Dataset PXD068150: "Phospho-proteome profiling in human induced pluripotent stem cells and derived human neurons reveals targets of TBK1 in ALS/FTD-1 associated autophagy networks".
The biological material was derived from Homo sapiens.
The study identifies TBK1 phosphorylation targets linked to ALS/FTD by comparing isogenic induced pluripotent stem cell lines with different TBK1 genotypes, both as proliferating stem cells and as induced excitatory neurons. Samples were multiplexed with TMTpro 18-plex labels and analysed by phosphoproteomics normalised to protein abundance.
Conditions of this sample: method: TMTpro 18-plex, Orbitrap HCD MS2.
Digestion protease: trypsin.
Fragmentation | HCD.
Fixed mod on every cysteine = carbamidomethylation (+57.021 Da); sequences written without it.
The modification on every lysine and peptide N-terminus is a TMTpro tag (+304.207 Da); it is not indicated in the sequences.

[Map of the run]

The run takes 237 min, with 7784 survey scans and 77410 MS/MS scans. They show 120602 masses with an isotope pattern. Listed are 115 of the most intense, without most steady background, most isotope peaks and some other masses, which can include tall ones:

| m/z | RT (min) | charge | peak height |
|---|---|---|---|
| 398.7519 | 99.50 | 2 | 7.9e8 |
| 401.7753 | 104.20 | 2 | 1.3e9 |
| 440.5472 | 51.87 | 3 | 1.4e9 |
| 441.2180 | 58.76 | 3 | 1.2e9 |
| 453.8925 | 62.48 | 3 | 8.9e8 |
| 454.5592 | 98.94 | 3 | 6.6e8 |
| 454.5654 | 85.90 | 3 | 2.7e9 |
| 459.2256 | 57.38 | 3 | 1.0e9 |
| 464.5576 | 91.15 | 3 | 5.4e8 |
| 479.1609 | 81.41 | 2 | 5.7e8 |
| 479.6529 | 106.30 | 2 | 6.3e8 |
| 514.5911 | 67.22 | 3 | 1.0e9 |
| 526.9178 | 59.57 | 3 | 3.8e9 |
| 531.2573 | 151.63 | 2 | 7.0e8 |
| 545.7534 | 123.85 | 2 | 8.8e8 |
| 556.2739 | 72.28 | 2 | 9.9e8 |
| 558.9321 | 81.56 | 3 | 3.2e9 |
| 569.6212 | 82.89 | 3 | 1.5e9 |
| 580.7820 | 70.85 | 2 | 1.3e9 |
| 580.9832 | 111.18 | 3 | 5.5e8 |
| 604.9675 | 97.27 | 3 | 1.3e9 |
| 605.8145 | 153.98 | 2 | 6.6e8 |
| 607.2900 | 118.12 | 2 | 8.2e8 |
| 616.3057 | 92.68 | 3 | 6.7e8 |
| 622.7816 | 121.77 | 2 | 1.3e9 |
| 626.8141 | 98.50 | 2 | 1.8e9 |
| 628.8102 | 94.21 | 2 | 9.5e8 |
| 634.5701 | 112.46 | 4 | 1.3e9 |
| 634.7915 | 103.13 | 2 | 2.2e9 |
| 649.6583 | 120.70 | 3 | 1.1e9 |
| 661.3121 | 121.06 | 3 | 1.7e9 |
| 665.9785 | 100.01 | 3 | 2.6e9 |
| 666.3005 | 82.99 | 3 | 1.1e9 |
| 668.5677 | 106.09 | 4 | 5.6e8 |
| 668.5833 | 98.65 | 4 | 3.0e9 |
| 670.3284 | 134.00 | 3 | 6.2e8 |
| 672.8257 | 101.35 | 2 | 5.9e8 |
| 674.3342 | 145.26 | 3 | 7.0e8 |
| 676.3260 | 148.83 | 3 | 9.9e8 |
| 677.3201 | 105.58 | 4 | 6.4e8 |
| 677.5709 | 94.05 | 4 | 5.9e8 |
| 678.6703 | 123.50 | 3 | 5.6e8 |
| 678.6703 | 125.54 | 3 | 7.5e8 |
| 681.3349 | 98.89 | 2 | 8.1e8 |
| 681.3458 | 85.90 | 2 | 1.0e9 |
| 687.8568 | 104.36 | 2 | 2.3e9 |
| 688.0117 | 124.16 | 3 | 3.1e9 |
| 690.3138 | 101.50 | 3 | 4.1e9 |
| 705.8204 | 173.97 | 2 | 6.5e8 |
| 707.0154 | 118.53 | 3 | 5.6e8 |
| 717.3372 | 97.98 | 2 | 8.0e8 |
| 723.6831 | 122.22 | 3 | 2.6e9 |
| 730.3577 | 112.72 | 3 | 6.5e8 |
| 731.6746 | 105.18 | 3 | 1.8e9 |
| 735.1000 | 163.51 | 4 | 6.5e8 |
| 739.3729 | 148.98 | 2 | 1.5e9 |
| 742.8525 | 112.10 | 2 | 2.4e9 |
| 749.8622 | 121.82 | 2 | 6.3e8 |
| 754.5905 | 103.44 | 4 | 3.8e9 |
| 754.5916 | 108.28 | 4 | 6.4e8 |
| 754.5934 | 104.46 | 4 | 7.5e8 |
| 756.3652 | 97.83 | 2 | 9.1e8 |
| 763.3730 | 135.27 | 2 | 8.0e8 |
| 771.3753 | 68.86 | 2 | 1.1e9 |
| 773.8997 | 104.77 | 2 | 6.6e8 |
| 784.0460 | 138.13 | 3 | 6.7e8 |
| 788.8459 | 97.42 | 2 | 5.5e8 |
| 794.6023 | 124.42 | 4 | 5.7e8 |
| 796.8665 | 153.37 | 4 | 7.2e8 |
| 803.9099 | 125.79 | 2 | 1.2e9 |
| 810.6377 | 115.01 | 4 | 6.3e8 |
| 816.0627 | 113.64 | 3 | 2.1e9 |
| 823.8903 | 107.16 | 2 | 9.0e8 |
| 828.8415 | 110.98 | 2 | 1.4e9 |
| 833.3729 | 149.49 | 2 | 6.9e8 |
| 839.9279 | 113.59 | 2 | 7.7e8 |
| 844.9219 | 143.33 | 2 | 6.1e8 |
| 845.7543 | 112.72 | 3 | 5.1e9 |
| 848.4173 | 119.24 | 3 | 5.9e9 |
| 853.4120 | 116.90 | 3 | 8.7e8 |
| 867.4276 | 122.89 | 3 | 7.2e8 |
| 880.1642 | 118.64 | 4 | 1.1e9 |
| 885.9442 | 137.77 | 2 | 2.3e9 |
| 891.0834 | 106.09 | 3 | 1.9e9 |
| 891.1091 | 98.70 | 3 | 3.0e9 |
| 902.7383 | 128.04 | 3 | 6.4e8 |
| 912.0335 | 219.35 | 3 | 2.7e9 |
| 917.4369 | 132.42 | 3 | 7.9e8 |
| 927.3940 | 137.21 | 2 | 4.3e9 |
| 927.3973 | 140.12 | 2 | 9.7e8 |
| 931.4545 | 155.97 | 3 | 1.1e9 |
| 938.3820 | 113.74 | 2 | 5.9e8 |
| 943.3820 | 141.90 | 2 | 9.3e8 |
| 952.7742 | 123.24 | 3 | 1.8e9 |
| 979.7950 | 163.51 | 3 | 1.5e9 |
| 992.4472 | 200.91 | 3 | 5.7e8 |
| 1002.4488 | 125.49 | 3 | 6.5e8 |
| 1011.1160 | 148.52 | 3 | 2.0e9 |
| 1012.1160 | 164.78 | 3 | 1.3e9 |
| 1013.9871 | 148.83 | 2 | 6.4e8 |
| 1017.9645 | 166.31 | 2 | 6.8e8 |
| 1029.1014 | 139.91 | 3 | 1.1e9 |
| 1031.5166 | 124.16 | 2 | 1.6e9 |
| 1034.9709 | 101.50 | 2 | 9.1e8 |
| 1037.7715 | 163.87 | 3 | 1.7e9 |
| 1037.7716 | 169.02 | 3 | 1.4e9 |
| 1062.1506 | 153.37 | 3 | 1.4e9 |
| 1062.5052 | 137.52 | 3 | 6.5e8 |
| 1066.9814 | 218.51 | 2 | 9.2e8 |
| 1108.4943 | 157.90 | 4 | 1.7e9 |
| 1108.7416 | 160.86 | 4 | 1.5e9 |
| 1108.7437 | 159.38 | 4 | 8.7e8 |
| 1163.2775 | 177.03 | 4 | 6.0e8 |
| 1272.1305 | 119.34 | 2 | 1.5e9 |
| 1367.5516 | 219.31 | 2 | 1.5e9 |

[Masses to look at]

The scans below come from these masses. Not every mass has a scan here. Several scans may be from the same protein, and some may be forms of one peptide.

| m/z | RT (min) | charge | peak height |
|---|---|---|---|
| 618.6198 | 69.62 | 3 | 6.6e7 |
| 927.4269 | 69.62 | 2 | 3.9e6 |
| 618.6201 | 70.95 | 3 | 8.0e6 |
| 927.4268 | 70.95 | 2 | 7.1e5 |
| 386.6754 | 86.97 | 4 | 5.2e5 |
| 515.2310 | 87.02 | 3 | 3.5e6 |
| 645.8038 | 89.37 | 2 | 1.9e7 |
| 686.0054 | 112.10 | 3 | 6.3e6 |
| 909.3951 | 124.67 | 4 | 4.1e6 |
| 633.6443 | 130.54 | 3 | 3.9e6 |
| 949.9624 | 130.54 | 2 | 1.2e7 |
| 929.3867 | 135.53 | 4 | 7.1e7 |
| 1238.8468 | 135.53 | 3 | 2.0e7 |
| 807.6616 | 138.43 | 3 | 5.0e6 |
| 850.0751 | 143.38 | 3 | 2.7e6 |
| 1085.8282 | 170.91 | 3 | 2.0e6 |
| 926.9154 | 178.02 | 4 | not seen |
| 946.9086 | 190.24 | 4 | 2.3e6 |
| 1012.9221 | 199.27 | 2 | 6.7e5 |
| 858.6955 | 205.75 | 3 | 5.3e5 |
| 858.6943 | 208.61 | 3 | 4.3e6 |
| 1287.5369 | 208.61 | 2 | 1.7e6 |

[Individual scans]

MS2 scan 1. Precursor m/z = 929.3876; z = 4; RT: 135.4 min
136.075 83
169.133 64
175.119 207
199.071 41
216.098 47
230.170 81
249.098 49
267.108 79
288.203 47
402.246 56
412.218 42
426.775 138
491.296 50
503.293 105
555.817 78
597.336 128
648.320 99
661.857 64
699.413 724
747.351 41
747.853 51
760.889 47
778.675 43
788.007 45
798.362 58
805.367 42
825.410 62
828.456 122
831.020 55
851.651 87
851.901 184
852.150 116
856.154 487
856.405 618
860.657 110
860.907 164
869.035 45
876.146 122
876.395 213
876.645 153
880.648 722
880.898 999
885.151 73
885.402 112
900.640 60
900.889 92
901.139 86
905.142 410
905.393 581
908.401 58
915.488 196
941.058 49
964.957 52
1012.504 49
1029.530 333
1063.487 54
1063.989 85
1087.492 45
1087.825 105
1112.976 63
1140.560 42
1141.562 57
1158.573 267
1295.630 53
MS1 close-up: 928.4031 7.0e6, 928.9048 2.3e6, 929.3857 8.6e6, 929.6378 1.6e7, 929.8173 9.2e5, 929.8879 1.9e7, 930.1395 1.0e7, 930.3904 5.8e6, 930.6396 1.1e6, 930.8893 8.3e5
Call: KDEET[+79.9663]EES[+79.9663]EYDS[+79.9663]EHENSEPVTNIR 70%; alternatively KDEET[+79.9663]EESEY[+79.9663]DS[+79.9663]EHENSEPVTNIR 25%
Positional isomers that this scan does not fully resolve.
Protein: Pericentriolar material 1 protein (PCM1, Q15154)
Labelled peaks, assuming the first:
175.119 y1
288.203 y2
402.246 y3
503.293 y4
699.413 y6
828.456 y7
915.488 y8
1029.530 y9
1158.573 y10
1295.630 y11
648.320 y11^2+
426.775 b2^2+
491.296 b3^2+
555.817 b4^2+
1012.504 y9-17
1140.560 y10-18
747.351 y13-98^2+
597.336 b5-98^2+
661.857 b6-98^2+
412.218 int. PVTN
136.075 immonium Y
747.853 y13-98^2+ 13C
1141.562 y10-18 13C

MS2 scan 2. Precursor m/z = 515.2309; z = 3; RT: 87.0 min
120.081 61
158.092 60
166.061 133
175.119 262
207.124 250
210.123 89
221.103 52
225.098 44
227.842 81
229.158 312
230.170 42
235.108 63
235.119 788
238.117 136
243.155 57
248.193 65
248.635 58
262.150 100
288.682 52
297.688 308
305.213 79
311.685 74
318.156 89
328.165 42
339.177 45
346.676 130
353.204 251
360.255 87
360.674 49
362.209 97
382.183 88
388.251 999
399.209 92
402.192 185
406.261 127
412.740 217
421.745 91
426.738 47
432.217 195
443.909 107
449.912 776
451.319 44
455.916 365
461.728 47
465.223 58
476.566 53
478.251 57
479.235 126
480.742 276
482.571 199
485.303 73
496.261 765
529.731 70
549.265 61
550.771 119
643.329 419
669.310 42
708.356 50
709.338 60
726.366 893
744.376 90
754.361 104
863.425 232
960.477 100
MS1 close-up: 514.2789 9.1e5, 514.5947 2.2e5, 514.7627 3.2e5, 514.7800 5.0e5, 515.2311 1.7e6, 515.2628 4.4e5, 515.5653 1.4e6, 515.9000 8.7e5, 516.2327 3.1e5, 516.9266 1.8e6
Call: T[+79.9663]PHT[+79.9663]FPHSR 99%
Protein: Pericentriolar material 1 protein (PCM1, Q15154)
Labelled peaks:
175.119 y1
262.150 y2
399.209 y3
496.261 y4
248.635 y4^2+
643.329 y5
529.731 y8^2+
360.674 b3^2+
158.092 y1-17
382.183 y3-17
478.251 y4-18
479.235 y4-17
726.366 y6-98
863.425 y7-98
432.217 y7-98^2+
960.477 y8-98
480.742 y8-98^2+
485.303 b2-98
311.685 b3-98^2+
402.192 b4-98^2+
482.571 precursor-98^3+
120.081 immonium F
305.213 cleaved tag

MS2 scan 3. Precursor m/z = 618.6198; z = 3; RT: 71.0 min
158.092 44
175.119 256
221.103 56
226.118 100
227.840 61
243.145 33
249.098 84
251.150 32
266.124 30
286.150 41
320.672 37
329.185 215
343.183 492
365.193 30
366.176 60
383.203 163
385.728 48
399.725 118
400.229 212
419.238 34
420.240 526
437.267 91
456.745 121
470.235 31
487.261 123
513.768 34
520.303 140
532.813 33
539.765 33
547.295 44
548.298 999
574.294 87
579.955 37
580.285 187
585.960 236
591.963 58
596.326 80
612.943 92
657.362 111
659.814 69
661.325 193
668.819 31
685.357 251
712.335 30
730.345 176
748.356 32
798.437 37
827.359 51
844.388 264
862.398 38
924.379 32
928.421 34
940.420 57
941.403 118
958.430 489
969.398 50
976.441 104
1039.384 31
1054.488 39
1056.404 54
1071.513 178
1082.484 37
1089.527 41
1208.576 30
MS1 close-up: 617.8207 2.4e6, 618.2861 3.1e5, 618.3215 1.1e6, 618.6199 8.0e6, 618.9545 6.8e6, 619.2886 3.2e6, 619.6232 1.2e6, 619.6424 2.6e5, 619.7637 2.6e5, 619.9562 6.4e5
Call: DQHLNNS[+79.9663]SSSPQR 95%
Protein: Pericentriolar material 1 protein (PCM1, Q15154)
Labelled peaks:
175.119 y1
400.229 y3
487.261 y4
574.294 y5
661.325 y6
1056.404 y9
420.240 b1
548.298 b2
685.357 b3
343.183 b3^2+
798.437 b4
399.725 b4^2+
456.745 b5^2+
513.768 b6^2+
158.092 y1-17
286.150 y2-17
383.203 y3-17
470.235 y4-17
730.345 y7-98
844.388 y8-98
958.430 y9-98
1039.384 y9-17
1071.513 y10-98
1208.576 y11-98
668.819 y12-98^2+
520.303 a2
657.362 a3
585.960 precursor-98^3+
612.943 precursor-17^3+
226.118 int. PQ
251.150 int. HL
266.124 int. QH
365.193 int. HLN

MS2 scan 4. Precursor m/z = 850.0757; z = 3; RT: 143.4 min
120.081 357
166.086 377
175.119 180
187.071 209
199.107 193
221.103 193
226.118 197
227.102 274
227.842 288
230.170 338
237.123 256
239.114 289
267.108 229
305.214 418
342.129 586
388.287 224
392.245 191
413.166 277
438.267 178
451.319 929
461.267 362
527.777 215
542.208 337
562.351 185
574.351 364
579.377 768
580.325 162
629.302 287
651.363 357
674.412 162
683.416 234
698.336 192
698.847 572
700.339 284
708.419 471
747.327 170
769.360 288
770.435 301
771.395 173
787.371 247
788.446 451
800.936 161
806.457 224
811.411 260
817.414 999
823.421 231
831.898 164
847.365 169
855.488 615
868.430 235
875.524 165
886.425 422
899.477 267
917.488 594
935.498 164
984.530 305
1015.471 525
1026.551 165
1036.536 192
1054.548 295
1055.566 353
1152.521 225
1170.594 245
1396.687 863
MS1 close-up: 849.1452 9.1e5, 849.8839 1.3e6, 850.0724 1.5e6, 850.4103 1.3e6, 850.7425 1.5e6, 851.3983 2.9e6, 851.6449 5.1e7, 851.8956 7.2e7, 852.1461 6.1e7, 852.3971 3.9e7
Call: SS[+79.9663]LVDEHPEDAEFEQK 98%
Protein: Pericentriolar material 1 protein (PCM1, Q15154)
Labelled peaks:
451.319 y1
579.377 y2
708.419 y3
855.488 y4
984.530 y5
1055.566 y6
1170.594 y7
1396.687 y9
698.847 y9^2+
831.898 y11^2+
392.245 b1
771.395 b4
886.425 b5
1015.471 b6
1152.521 b7
747.327 b10^2+
847.365 b12^2+
562.351 y2-17
461.267 b2-98
574.351 b3-98
788.446 b5-98
917.488 b6-98
1054.548 b7-98
527.777 b7-98^2+
698.336 b10-98^2+
817.414 precursor-98^3+
187.071 int. DA
199.107 int. PE-28
227.102 int. PE
239.114 int. EH-28
267.108 int. EH
342.129 int. PED
413.166 int. PEDA
542.208 int. PEDAE
120.081 immonium F
305.214 cleaved tag

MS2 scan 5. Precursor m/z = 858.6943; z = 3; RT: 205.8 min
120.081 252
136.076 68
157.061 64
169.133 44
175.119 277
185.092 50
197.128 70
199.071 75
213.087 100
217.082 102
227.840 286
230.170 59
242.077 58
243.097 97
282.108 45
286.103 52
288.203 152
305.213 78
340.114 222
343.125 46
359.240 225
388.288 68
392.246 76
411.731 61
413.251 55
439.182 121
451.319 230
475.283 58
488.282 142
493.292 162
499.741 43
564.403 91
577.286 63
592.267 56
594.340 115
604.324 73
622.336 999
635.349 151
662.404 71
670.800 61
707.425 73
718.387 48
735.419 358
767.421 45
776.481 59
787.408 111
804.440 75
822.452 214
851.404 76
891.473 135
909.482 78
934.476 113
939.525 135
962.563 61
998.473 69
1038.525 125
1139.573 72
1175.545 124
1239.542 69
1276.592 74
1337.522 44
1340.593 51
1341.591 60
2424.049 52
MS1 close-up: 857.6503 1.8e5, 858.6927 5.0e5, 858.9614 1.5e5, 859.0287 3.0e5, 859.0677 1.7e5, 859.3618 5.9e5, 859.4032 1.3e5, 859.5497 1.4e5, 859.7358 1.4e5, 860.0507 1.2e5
Call: STEISSETGS[+79.9663]DFS[+79.9663]M[+15.9949]FEALR 99%
Protein: Pericentriolar material 1 protein (PCM1, Q15154)
Labelled peaks:
175.119 y1
288.203 y2
359.240 y3
488.282 y4
635.349 y5
392.246 b1
493.292 b2
622.336 b3
735.419 b4
822.452 b5
909.482 b6
1038.525 b7
1139.573 b8
718.387 y6-64
851.404 y7-98
998.473 y8-98
499.741 y8-98^2+
1337.522 y11-98
475.283 b2-18
604.324 b3-18
804.440 b5-18
891.473 b6-18
594.340 a3
707.425 a4
199.071 int. SE-18
217.082 int. SE
120.081 immonium F
305.213 cleaved tag

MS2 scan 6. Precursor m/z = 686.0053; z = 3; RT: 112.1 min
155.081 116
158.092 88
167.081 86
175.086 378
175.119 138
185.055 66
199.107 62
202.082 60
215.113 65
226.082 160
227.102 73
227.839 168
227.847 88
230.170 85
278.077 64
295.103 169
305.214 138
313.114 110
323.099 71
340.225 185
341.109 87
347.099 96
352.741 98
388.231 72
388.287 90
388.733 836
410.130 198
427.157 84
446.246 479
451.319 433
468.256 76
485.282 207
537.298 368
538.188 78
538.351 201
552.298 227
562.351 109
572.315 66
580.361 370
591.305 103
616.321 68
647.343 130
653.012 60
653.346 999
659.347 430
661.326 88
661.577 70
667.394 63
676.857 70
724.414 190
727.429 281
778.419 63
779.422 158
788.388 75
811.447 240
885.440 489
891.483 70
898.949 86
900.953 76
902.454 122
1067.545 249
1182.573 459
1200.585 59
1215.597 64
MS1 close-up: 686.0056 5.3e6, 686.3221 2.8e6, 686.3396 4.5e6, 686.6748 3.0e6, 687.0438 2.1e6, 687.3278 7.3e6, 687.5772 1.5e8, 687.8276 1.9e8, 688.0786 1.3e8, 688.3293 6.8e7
Call: RVT[+79.9663]N[+0.9840]DISPESSPGVGR 80%; alternatively RVTNDIS[+79.9663]PESSPGVGR at M+1 10%
Protein: Pericentriolar material 1 protein (PCM1, Q15154)
Labelled peaks, assuming the first:
175.119 y1
388.231 y4
485.282 y5
572.315 y6
659.347 y7
788.388 y8
885.440 y9
1200.585 y12
158.092 y1-17
215.113 y2-17
468.256 y5-17
1067.545 y11-18
1182.573 y12-18
537.298 b7-98^2+
653.346 precursor-98^3+
305.214 cleaved tag

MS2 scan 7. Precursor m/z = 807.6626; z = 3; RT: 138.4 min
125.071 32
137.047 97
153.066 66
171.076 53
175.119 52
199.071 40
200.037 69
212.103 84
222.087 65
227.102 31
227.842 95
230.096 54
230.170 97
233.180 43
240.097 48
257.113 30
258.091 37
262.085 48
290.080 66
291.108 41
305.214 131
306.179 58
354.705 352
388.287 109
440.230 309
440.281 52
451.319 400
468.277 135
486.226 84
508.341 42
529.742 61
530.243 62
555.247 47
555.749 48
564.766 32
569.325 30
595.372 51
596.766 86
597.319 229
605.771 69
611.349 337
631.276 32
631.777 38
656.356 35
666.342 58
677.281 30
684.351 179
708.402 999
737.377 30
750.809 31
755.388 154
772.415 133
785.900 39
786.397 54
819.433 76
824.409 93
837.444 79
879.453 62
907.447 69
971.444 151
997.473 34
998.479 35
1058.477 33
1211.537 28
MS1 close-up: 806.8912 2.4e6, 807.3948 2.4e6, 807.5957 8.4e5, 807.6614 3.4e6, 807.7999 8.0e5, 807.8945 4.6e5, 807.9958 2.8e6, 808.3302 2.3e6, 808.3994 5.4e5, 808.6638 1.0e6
Call: YESAS[+79.9663]M[+15.9949]SS[+79.9663]TCEPCK 60%; alternatively YESAS[+79.9663]M[+15.9949]SST[+79.9663]CEPCK 30%
Positional isomers that this scan does not fully resolve.
Protein: Pericentriolar material 1 protein (PCM1, Q15154)
Labelled peaks, assuming the first:
451.319 y1
611.349 y2
306.179 y2^2+
708.402 y3
354.705 y3^2+
837.444 y4
997.473 y5
468.277 b1
597.319 b2
684.351 b3
755.388 b4
819.433 y4-18
666.342 b3-18
737.377 b4-18
824.409 b5-98
971.444 b6-98
1058.477 b7-98
440.281 a1
569.325 a2
656.356 a3
227.102 int. EP
230.096 int. PC-28
258.091 int. PC
262.085 int. TC
290.080 int. CE
305.214 cleaved tag
998.479 y5 13C

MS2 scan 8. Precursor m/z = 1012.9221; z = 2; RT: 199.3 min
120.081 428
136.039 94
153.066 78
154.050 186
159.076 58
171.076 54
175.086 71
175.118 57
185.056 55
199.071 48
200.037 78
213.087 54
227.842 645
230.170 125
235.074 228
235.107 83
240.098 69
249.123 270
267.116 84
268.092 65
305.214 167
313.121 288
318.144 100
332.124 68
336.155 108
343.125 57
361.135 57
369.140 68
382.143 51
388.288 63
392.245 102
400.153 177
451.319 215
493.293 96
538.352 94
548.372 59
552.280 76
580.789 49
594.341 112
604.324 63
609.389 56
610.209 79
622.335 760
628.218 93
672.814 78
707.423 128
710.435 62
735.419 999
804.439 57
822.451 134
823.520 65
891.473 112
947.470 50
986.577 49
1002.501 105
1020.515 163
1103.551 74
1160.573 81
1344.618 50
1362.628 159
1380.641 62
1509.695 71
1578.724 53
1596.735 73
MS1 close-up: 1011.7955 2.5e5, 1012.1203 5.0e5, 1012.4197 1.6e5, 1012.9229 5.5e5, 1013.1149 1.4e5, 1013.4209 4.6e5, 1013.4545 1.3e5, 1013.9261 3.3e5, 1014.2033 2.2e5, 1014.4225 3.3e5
Relative to scan 5, this peptide measures about 549.23 Da lighter. Recurring here: scan 5's b1, b2, b3, b4 and b5.
Call: STEISS[+79.9663]ETGSDFSM[+15.9949]F 75%; alternatively STEISSET[+79.9663]GSDFSM[+15.9949]F 10%; alternatively STEISSETGS[+79.9663]DFSM[+15.9949]F 10%
Positional isomers that this scan does not fully resolve.
Protein: Pericentriolar material 1 protein (PCM1, Q15154)
Labelled peaks, assuming the first:
313.121 y2
400.153 y3
392.245 b1
493.293 b2
622.335 b3
735.419 b4
822.451 b5
249.123 y2-64
336.155 y3-64
382.143 y3-18
604.324 b3-18
804.439 b5-18
891.473 b6-98
1020.515 b7-98
1380.641 b11-98
594.341 a3
707.423 a4
159.076 int. TG
235.074 int. SM[+15.9949]
235.107 int. FS
361.135 int. TGSD
120.081 immonium F
305.214 cleaved tag

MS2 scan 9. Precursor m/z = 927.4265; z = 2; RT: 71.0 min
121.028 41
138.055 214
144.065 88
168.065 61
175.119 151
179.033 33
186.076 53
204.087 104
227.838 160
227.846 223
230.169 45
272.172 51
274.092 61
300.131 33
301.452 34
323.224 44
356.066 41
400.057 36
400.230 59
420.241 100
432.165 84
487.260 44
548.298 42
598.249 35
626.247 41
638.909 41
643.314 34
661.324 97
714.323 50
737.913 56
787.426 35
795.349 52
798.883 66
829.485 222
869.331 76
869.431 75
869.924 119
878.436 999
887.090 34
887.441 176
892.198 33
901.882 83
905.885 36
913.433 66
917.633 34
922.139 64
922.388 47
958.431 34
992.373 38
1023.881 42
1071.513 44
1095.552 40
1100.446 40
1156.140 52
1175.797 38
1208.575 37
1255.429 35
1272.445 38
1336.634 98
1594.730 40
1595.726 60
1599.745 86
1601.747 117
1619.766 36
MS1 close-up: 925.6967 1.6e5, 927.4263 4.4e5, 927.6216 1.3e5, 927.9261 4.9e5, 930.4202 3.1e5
The same neutral mass as scan 3, in a different charge state and at about the same time. Recurring here: scan 3's b1, b2, y1, y3, y4 and y6.
Call: DQHLNNS[+79.9663]SSSPQR 85%; alternatively DQHLNNSSS[+79.9663]SPQR 10%; alternatively DQHLNNSS[+79.9663]SSPQR 5%
Positional isomers that this scan does not fully resolve.
Protein: Pericentriolar material 1 protein (PCM1, Q15154)
Labelled peaks, assuming the first:
175.119 y1
400.230 y3
487.260 y4
661.324 y6
420.241 b1
548.298 b2
643.314 y6-18
958.431 y9-98
1071.513 y10-98
1208.575 y11-98
1336.634 y12-98
1095.552 b7-98
878.436 precursor-98^2+

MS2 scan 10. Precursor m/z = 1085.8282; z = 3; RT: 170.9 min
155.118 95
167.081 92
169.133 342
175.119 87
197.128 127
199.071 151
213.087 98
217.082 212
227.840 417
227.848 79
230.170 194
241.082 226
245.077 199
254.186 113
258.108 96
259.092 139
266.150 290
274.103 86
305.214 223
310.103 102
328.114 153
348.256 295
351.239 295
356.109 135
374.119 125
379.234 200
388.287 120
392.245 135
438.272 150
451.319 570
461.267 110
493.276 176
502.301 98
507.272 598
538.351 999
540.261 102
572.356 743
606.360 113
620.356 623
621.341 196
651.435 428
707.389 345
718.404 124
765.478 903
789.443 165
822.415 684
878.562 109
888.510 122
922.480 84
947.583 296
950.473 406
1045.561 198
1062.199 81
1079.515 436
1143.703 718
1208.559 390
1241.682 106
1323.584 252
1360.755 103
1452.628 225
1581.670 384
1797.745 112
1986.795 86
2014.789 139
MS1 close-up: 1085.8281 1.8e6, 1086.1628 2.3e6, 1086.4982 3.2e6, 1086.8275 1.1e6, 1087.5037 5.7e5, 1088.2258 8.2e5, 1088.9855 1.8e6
Call: SDISDQEEDEESEGCPVS[+79.9663]INLSK 99%
Protein: Pericentriolar material 1 protein (PCM1, Q15154)
Labelled peaks:
451.319 y1
538.351 y2
651.435 y3
765.478 y4
878.562 y5
1045.561 y6
1241.682 y8
621.341 y8^2+
392.245 b1
507.272 b2
620.356 b3
707.389 b4
822.415 b5
950.473 b6
1079.515 b7
1208.559 b8
1323.584 b9
1452.628 b10
1581.670 b11
1797.745 b13
2014.789 b15
947.583 y6-98
1143.703 y8-98
572.356 y8-98^2+
1360.755 y10-98
922.480 a6
1986.795 a15
169.133 int. PV-28
197.128 int. PV
199.071 int. ES-18
217.082 int. ES
241.082 int. EE-18
245.077 int. ED
258.108 int. QE
259.092 int. EE
274.103 int. SEG
356.109 int. EED-18
374.119 int. EED
305.214 cleaved tag

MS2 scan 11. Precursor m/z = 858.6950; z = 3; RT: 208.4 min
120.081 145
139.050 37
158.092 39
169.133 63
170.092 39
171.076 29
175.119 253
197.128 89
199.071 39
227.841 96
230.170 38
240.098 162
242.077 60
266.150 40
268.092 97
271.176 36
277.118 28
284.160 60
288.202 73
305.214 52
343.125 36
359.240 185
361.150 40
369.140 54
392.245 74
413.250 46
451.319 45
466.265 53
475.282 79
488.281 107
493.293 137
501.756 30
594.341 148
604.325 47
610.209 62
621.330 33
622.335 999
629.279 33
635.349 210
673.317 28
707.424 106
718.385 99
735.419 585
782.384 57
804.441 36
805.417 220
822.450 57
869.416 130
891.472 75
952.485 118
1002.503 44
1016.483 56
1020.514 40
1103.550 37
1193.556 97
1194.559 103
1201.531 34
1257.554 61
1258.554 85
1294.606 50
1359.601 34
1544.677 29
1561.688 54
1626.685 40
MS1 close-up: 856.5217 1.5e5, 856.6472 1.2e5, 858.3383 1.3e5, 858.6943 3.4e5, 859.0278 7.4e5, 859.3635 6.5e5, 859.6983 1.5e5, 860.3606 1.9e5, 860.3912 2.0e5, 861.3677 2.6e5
The same precursor as scan 5, but 3 min later. A modification may sit on another residue here, which would move the fragments between the two sites. Shared peaks include that scan's b3, b4, b5, y1, y2, y3, y4 and y5.
Call: STEISS[+79.9663]ETGS[+79.9663]DFSM[+15.9949]FEALR 75%; alternatively STEISS[+79.9663]ET[+79.9663]GSDFSM[+15.9949]FEALR 15%; alternatively STEISSET[+79.9663]GS[+79.9663]DFSM[+15.9949]FEALR 5%
Positional isomers that this scan does not fully resolve.
Protein: Pericentriolar material 1 protein (PCM1, Q15154)
Labelled peaks, assuming the first:
175.119 y1
288.202 y2
359.240 y3
488.281 y4
635.349 y5
782.384 y6
869.416 y7
1016.483 y8
392.245 b1
493.293 b2
622.335 b3
735.419 b4
822.450 b5
158.092 y1-17
271.176 y2-17
718.385 y6-64
805.417 y7-64
952.485 y8-64
1257.554 y11-98
629.279 y11-98^2+
475.282 b2-18
604.325 b3-18
804.441 b5-18
891.472 b6-98
1020.514 b7-98
1201.531 b8-18
1258.554 b9-18
594.341 a3
707.424 a4
277.118 int. FE
120.081 immonium F
305.214 cleaved tag

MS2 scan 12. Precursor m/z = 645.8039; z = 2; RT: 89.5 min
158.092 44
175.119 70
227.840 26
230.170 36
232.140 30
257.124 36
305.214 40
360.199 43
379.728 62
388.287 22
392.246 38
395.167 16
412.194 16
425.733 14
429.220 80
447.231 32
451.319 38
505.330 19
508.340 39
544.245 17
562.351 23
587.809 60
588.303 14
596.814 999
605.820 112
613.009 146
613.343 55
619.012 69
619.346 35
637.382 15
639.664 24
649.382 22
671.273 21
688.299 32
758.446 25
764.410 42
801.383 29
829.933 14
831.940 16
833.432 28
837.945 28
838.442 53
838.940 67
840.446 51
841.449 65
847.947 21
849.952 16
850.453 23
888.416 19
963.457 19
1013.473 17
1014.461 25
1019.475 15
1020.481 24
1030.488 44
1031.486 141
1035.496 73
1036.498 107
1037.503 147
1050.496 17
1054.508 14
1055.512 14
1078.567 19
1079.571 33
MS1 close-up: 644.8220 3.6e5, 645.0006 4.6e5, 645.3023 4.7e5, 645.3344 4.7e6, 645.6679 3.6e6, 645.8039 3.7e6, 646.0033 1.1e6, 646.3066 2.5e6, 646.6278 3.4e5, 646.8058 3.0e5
Call: SIGSDS[+79.9663]QGR 99%
Protein: Pericentriolar material 1 protein (PCM1, Q15154)
Labelled peaks:
175.119 y1
232.140 y2
360.199 y3
392.246 b1
505.330 b2
562.351 b3
649.382 b4
764.410 b5
158.092 y1-17
429.220 y4-98
544.245 y5-98
688.299 y7-98
801.383 y8-98
833.432 b6-98
596.814 precursor-98^2+
305.214 cleaved tag

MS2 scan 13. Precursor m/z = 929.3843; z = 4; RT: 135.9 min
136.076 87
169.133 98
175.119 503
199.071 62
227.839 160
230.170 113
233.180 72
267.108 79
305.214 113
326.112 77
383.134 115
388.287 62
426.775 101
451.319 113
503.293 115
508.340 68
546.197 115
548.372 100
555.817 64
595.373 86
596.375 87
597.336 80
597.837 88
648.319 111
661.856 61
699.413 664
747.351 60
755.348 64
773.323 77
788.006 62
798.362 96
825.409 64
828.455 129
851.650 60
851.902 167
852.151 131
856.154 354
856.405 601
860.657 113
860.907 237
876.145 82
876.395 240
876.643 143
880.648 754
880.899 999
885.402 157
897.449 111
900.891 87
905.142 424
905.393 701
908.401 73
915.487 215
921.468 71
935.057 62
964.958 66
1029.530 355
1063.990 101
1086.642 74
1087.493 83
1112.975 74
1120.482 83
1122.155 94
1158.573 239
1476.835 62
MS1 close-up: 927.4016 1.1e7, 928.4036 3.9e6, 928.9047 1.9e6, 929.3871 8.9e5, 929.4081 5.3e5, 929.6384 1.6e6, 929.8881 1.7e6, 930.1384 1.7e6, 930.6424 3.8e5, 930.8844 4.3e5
Call: KDEET[+79.9663]EES[+79.9663]EYDS[+79.9663]EHENSEPVTNIR 75%; alternatively KDEET[+79.9663]EESEY[+79.9663]DS[+79.9663]EHENSEPVTNIR 20%
Positional isomers that this scan does not fully resolve.
Protein: Pericentriolar material 1 protein (PCM1, Q15154)
Labelled peaks, assuming the first:
175.119 y1
503.293 y4
699.413 y6
828.455 y7
915.487 y8
1029.530 y9
1158.573 y10
648.319 y11^2+
426.775 b2^2+
555.817 b4^2+
747.351 y13-98^2+
597.336 b5-98^2+
661.856 b6-98^2+
136.076 immonium Y
305.214 cleaved tag
597.837 b5-98^2+ 13C

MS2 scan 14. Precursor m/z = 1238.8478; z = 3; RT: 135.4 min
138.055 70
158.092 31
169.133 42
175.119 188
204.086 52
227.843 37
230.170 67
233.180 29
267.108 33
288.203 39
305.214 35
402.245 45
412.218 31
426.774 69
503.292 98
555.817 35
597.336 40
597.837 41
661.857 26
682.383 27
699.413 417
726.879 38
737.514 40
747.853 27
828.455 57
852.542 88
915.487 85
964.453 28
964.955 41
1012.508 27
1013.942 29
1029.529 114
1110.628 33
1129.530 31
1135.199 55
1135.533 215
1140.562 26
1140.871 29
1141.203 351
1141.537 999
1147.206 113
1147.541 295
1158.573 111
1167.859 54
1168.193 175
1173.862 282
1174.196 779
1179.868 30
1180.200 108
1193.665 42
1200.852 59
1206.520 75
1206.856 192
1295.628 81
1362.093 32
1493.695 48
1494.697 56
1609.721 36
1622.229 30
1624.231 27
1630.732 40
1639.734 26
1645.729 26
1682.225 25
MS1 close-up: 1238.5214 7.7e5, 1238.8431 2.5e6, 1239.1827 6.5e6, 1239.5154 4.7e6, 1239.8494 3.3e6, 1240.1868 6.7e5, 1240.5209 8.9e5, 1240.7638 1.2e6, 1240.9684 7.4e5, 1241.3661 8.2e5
Call: KDEET[+79.9663]EES[+79.9663]EYDS[+79.9663]EHENSEPVTNIR 65%; alternatively KDEET[+79.9663]EESEY[+79.9663]DS[+79.9663]EHENSEPVTNIR 25%; alternatively KDEET[+79.9663]EES[+79.9663]EY[+79.9663]DSEHENSEPVTNIR 5%
Positional isomers that this scan does not fully resolve.
Protein: Pericentriolar material 1 protein (PCM1, Q15154)
Labelled peaks, assuming the first:
175.119 y1
288.203 y2
402.245 y3
503.292 y4
699.413 y6
828.455 y7
915.487 y8
1029.529 y9
1158.573 y10
1295.628 y11
737.514 b1
852.542 b2
426.774 b2^2+
1110.628 b4
555.817 b4^2+
158.092 y1-17
682.383 y6-17
1012.508 y9-17
1140.562 y10-18
1141.537 y10-17
1493.695 y13-98
1193.665 b5-98
597.336 b5-98^2+
661.857 b6-98^2+
267.108 int. EH
412.218 int. PVTN
305.214 cleaved tag
597.837 b5-98^2+ 13C
1494.697 y13-98 13C

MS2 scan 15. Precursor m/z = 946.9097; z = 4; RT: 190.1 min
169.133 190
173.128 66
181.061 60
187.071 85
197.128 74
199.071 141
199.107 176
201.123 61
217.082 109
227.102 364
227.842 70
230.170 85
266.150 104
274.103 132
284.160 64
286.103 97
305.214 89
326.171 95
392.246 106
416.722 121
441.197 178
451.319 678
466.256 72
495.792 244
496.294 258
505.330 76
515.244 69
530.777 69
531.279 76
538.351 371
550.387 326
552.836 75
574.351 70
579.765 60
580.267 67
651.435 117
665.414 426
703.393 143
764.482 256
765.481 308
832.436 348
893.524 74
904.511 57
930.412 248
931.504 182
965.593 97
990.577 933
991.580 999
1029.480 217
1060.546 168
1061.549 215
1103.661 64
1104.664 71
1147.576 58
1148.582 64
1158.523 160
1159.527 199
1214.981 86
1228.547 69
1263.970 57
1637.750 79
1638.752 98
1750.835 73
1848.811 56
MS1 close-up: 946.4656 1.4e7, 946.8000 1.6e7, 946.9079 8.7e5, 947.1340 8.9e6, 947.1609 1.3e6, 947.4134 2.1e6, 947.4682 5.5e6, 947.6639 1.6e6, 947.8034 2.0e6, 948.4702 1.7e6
Call: NVRS[+79.9663]DIS[+79.9663]DQEEDEES[+79.9663]EGCPVSINLSK 35%
Protein: Pericentriolar material 1 protein (PCM1, Q15154), if the peptide is right
Labelled peaks:
451.319 y1
538.351 y2
651.435 y3
765.481 y4
965.593 y6
305.214 cleaved tag

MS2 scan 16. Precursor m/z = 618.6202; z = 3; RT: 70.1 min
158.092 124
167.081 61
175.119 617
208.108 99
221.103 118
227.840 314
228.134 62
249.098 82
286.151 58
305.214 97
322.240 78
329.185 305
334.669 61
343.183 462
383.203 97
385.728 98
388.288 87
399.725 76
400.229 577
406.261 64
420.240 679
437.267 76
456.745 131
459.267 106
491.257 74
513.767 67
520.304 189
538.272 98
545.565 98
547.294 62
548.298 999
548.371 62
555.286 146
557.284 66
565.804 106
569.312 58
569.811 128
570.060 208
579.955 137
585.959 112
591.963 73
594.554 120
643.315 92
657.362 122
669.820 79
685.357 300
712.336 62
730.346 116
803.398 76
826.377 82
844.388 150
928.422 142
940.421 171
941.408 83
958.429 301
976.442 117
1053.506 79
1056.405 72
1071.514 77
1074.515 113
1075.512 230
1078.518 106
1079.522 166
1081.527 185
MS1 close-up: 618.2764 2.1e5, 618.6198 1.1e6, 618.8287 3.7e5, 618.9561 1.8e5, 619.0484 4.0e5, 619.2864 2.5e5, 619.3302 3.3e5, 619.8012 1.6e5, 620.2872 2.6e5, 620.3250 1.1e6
The same neutral mass as scan 9, at another charge. A modification may sit on another residue here, which would move the fragments between the two sites. The peaks in common include scan 9's b1, b2, y1 and y3.
Call: DQHLNNSSSS[+79.9663]PQR 80%; alternatively DQHLNNSSS[+79.9663]SPQR 10%; alternatively DQHLNNSS[+79.9663]SSPQR 10%
Positional isomers that this scan does not fully resolve.
Protein: Pericentriolar material 1 protein (PCM1, Q15154)
Labelled peaks, assuming the first:
175.119 y1
400.229 y3
1056.405 y9
420.240 b1
548.298 b2
685.357 b3
343.183 b3^2+
399.725 b4^2+
456.745 b5^2+
513.767 b6^2+
557.284 b7^2+
158.092 y1-17
286.151 y2-17
383.203 y3-17
643.315 y6-98
730.346 y7-98
844.388 y8-98
958.429 y9-98
1071.514 y10-98
334.669 b3-17^2+
520.304 a2
657.362 a3
585.959 precursor-98^3+
228.134 int. LN
305.214 cleaved tag

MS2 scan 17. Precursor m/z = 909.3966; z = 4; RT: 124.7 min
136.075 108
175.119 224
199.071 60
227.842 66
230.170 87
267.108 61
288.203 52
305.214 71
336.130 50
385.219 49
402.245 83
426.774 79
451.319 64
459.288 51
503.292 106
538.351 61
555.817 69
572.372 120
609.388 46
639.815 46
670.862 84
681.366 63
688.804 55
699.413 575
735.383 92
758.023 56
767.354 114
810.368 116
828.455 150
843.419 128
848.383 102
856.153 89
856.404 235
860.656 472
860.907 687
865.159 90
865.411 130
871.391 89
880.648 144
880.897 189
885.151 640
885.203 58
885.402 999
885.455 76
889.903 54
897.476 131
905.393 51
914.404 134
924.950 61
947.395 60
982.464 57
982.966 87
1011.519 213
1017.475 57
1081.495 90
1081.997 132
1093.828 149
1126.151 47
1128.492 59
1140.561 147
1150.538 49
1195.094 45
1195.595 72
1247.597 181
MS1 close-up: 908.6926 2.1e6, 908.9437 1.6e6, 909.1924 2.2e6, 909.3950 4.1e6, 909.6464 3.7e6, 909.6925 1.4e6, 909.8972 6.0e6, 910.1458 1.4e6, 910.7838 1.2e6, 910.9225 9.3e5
Call: KDEETEESEYDS[+79.9663]EHENS[+79.9663]EPVTNIR 98%
Protein: Pericentriolar material 1 protein (PCM1, Q15154)
Labelled peaks:
175.119 y1
288.203 y2
402.245 y3
503.292 y4
699.413 y6
828.455 y7
426.774 b2^2+
555.817 b4^2+
670.862 b6^2+
735.383 b7^2+
843.419 b9^2+
924.950 b10^2+
982.464 b11^2+
385.219 y3-17
897.476 y8-98
1011.519 y9-98
1140.561 y10-98
1081.495 b13-98^2+
136.075 immonium Y
305.214 cleaved tag
982.966 b11^2+ 13C
1081.997 b13-98^2+ 13C

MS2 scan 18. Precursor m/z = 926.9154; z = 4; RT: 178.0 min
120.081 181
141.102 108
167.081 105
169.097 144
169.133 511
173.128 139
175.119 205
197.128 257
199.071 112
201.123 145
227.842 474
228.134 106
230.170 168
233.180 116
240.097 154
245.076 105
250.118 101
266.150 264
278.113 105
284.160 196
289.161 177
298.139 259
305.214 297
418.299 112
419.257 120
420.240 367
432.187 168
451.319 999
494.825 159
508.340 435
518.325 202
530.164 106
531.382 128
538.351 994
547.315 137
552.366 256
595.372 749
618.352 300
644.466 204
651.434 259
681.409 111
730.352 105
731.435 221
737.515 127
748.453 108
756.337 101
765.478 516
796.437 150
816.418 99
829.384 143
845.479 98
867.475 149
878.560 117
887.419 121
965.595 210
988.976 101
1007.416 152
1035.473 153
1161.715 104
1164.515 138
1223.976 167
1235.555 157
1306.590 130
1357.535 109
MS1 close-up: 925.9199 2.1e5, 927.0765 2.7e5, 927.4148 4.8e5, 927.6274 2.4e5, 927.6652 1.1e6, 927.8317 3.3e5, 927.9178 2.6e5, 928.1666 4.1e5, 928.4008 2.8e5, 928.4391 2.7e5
Call: NVRSDIS[+79.9663]DQEEDEES[+79.9663]EGCPVSINLSK 40%; alternatively NVRS[+79.9663]DIS[+79.9663]DQEEDEESEGCPVSINLSK 30%; alternatively NVRS[+79.9663]DISDQEEDEES[+79.9663]EGCPVSINLSK 15%
Positional isomers that this scan does not fully resolve.
Protein: Pericentriolar material 1 protein (PCM1, Q15154)
Labelled peaks, assuming the first:
451.319 y1
538.351 y2
651.434 y3
765.478 y4
878.560 y5
965.595 y6
1161.715 y8
419.257 b1
518.325 b2
748.453 y4-17
756.337 b10-17^2+
1007.416 b14-17^2+
1235.555 precursor^3+
266.150 int. PVS-18
284.160 int. PVS
305.214 cleaved tag

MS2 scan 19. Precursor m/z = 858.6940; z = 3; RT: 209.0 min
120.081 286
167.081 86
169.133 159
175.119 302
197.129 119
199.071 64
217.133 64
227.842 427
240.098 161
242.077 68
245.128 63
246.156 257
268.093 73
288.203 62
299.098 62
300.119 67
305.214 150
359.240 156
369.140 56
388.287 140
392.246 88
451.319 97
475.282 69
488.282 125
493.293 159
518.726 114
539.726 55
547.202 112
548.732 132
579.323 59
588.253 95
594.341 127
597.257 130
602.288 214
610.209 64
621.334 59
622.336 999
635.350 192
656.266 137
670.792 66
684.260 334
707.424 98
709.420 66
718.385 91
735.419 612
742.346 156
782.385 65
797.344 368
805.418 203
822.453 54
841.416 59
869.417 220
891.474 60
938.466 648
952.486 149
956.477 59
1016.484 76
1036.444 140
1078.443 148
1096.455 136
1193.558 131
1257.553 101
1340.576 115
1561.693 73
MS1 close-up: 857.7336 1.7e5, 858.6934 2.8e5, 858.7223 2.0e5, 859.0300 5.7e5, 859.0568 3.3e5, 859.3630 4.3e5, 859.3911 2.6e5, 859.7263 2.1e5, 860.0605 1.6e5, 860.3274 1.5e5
The same precursor as scan 5, but 3 min later. A modification may sit on another residue here, which would move the fragments between the two sites. Shared peaks include that scan's b3, b4, b5, y1, y2, y3, y4 and y5.
Call: STEISS[+79.9663]ETGS[+79.9663]DFSM[+15.9949]FEALR 65%; alternatively STEISSET[+79.9663]GS[+79.9663]DFSM[+15.9949]FEALR 20%; alternatively STEISS[+79.9663]ET[+79.9663]GSDFSM[+15.9949]FEALR 10%
Positional isomers that this scan does not fully resolve.
Protein: Pericentriolar material 1 protein (PCM1, Q15154)
Labelled peaks, assuming the first:
175.119 y1
288.203 y2
359.240 y3
488.282 y4
635.350 y5
782.385 y6
869.417 y7
1016.484 y8
392.246 b1
493.293 b2
622.336 b3
735.419 b4
822.453 b5
718.385 y6-64
805.418 y7-64
952.486 y8-64
1257.553 y11-98
475.282 b2-18
891.474 b6-98
594.341 a3
707.424 a4
120.081 immonium F
305.214 cleaved tag

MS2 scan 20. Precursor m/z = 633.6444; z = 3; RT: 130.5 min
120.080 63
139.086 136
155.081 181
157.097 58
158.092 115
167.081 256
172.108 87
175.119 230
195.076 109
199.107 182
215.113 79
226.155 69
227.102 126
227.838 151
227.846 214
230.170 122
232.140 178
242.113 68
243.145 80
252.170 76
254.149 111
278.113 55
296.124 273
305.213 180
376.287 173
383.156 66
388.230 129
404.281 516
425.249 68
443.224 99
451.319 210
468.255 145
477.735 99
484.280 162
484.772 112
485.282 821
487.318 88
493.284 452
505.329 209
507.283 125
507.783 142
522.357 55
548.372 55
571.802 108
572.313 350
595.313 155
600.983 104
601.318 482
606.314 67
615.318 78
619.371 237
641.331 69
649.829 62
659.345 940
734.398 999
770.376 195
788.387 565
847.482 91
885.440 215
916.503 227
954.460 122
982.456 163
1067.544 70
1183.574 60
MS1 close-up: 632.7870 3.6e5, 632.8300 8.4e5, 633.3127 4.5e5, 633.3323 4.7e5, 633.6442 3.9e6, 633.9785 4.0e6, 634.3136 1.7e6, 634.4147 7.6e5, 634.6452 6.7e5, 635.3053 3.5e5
Call: VTNDIS[+79.9663]PESSPGVGR 99%
Protein: Pericentriolar material 1 protein (PCM1, Q15154)
Labelled peaks:
175.119 y1
232.140 y2
388.230 y4
485.282 y5
243.145 y5^2+
572.313 y6
659.345 y7
788.387 y8
885.440 y9
443.224 y9^2+
404.281 b1
505.329 b2
619.371 b3
734.398 b4
847.482 b5
158.092 y1-17
215.113 y2-17
468.255 y5-17
641.331 y7-18
770.376 y8-18
954.460 y10-98
477.735 y10-98^2+
1067.544 y11-98
487.318 b2-18
916.503 b6-98
376.287 a1
600.983 precursor-98^3+
155.081 int. PG
157.097 int. GV
199.107 int. PE-28
227.102 int. PE
242.113 int. SPG
254.149 int. PGV
305.213 cleaved tag

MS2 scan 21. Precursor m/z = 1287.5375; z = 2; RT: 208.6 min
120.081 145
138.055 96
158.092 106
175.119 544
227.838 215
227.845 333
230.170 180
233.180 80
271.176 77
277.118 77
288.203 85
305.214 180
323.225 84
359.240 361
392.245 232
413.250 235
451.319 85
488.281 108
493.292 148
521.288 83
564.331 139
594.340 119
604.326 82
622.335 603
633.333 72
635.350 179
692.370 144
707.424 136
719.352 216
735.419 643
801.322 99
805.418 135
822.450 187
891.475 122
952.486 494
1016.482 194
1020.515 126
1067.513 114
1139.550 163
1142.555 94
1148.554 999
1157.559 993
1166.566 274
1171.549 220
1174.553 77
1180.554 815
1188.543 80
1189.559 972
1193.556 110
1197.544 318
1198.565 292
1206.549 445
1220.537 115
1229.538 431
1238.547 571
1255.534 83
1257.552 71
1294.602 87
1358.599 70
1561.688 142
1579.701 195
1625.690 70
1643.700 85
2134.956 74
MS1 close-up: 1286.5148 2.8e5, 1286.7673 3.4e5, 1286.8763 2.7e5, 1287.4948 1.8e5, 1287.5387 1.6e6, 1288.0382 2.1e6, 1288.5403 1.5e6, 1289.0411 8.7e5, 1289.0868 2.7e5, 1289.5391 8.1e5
Same neutral mass as scan 5, in a different charge state, but 3 min later. A modification may sit on another residue here, which would move the fragments between the two sites. Shared peaks include scan 5's b3, b4, b5, y1, y2, y3, y4 and y5.
Call: STEISS[+79.9663]ETGS[+79.9663]DFSM[+15.9949]FEALR 85%; alternatively STEISS[+79.9663]ET[+79.9663]GSDFSM[+15.9949]FEALR 10%
Positional isomers that this scan does not fully resolve.
Protein: Pericentriolar material 1 protein (PCM1, Q15154)
Labelled peaks, assuming the first:
175.119 y1
288.203 y2
359.240 y3
488.281 y4
635.350 y5
1016.482 y8
392.245 b1
493.292 b2
622.335 b3
735.419 b4
822.450 b5
158.092 y1-17
271.176 y2-17
805.418 y7-64
952.486 y8-64
1067.513 y9-64
1257.552 y11-98
1358.599 y12-98
604.326 b3-18
891.475 b6-98
1020.515 b7-98
594.340 a3
707.424 a4
1238.547 precursor-98^2+
1255.534 precursor-64^2+
120.081 immonium F
305.214 cleaved tag

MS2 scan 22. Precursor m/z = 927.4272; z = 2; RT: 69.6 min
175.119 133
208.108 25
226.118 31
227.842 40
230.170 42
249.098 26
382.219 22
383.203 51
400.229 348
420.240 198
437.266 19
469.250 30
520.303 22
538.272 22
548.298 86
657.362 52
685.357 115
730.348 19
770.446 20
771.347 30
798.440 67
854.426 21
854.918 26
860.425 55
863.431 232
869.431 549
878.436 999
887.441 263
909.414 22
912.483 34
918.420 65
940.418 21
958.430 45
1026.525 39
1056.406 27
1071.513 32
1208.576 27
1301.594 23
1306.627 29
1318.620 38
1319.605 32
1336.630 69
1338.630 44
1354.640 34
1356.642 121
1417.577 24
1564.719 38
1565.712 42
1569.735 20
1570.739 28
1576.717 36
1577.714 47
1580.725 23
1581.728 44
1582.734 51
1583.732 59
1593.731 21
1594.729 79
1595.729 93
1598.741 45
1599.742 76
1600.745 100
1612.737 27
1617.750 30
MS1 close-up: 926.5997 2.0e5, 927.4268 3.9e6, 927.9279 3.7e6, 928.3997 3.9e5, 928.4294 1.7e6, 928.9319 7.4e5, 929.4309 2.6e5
Same precursor as scan 9. A modification may sit on another residue here, which would move the fragments between the two sites. Recurring here: that scan's b1, b2, y1 and y3.
Call: DQHLNNSSSS[+79.9663]PQR 95%
Protein: Pericentriolar material 1 protein (PCM1, Q15154)
Labelled peaks:
175.119 y1
400.229 y3
1056.406 y9
420.240 b1
548.298 b2
685.357 b3
798.440 b4
912.483 b5
1026.525 b6
382.219 y3-18
383.203 y3-17
469.250 y4-98
730.348 y7-98
958.430 y9-98
1071.513 y10-98
1208.576 y11-98
1336.630 y12-98
1417.577 y12-17
1356.642 b10-98
520.303 a2
657.362 a3
770.446 a4
878.436 precursor-98^2+
918.420 precursor-18^2+
226.118 int. PQ

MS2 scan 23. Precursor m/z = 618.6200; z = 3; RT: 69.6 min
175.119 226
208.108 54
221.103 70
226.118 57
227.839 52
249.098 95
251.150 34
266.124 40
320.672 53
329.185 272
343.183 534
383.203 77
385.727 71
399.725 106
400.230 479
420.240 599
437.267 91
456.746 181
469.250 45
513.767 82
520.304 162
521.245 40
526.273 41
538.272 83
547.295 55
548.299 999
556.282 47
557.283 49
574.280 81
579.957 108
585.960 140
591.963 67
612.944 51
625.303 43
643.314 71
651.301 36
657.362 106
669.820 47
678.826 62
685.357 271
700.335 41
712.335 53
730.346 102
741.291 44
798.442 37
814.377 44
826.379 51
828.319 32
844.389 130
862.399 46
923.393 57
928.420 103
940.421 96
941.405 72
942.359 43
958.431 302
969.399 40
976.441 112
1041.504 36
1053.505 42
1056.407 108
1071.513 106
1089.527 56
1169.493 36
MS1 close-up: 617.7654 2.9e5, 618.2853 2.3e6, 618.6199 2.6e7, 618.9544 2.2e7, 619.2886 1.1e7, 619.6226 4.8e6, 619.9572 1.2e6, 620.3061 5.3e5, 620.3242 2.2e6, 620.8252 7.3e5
Same neutral mass as scan 9, in a different charge state. A modification may sit on another residue here, which would move the fragments between the two sites. Recurring here: that scan's b1, b2, y1 and y3.
Call: DQHLNNSSSS[+79.9663]PQR 98%
Protein: Pericentriolar material 1 protein (PCM1, Q15154)
Labelled peaks:
175.119 y1
400.230 y3
741.291 y6
828.319 y7
942.359 y8
1056.407 y9
1169.493 y10
420.240 b1
548.299 b2
685.357 b3
343.183 b3^2+
798.442 b4
399.725 b4^2+
456.746 b5^2+
513.767 b6^2+
557.283 b7^2+
383.203 y3-17
469.250 y4-98
556.282 y5-98
643.314 y6-98
730.346 y7-98
844.389 y8-98
958.431 y9-98
1071.513 y10-98
678.826 b10-98^2+
520.304 a2
657.362 a3
585.960 precursor-98^3+
612.944 precursor-17^3+
226.118 int. PQ
251.150 int. HL
266.124 int. QH

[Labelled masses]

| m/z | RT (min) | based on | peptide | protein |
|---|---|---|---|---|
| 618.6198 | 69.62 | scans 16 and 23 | DQHLNNSSSS[+79.9663]PQR | PCM1 |
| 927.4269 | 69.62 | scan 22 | DQHLNNSSSS[+79.9663]PQR | PCM1 |
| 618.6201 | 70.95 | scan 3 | DQHLNNS[+79.9663]SSSPQR | PCM1 |
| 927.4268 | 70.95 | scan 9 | DQHLNNS[+79.9663]SSSPQR (site uncertain) | PCM1 |
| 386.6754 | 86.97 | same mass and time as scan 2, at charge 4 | T[+79.9663]PHT[+79.9663]FPHSR | PCM1 |
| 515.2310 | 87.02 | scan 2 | T[+79.9663]PHT[+79.9663]FPHSR | PCM1 |
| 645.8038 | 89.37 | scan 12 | SIGSDS[+79.9663]QGR | PCM1 |
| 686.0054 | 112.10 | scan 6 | RVT[+79.9663]N[+0.9840]DISPESSPGVGR (modification uncertain) | PCM1 |
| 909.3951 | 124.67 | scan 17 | KDEETEESEYDS[+79.9663]EHENS[+79.9663]EPVTNIR | PCM1 |
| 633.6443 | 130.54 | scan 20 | VTNDIS[+79.9663]PESSPGVGR | PCM1 |
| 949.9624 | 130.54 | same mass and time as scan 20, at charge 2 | VTNDIS[+79.9663]PESSPGVGR | PCM1 |
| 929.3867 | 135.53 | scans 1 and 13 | KDEET[+79.9663]EES[+79.9663]EYDS[+79.9663]EHENSEPVTNIR (site uncertain) | PCM1 |
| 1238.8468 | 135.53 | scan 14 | KDEET[+79.9663]EES[+79.9663]EYDS[+79.9663]EHENSEPVTNIR (site uncertain) | PCM1 |
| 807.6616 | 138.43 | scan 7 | YESAS[+79.9663]M[+15.9949]SS[+79.9663]TCEPCK (site uncertain) | PCM1 |
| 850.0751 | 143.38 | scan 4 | SS[+79.9663]LVDEHPEDAEFEQK | PCM1 |
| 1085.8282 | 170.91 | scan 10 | SDISDQEEDEESEGCPVS[+79.9663]INLSK | PCM1 |
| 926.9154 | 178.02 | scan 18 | NVRSDIS[+79.9663]DQEEDEES[+79.9663]EGCPVSINLSK (site uncertain) | PCM1 |
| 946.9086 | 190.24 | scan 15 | NVRS[+79.9663]DIS[+79.9663]DQEEDEES[+79.9663]EGCPVSINLSK (only a guess) | PCM1, if the peptide is right |
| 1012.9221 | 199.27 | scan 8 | STEISS[+79.9663]ETGSDFSM[+15.9949]F (site uncertain) | PCM1 |
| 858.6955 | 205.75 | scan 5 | STEISSETGS[+79.9663]DFS[+79.9663]M[+15.9949]FEALR | PCM1 |
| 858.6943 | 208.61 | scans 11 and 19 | STEISS[+79.9663]ETGS[+79.9663]DFSM[+15.9949]FEALR (site uncertain) | PCM1 |
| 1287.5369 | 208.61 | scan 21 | STEISS[+79.9663]ETGS[+79.9663]DFSM[+15.9949]FEALR (site uncertain) | PCM1 |

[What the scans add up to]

- Scans 1, 2, 3, 4, 5, 6, 7, 8, 9, 10, 11, 12, 13, 14, 16, 17, 18, 19, 20, 21, 22 and 23: 12 peptides of Pericentriolar material 1 protein (PCM1, Q15154). These scans cover residues 59-74, 79-87, 116-124, 422-434, 526-549, 643-658, 1316-1329, 1364-1382 and 1762-1787 of its 2024 residues. Scan 15 may belong here too.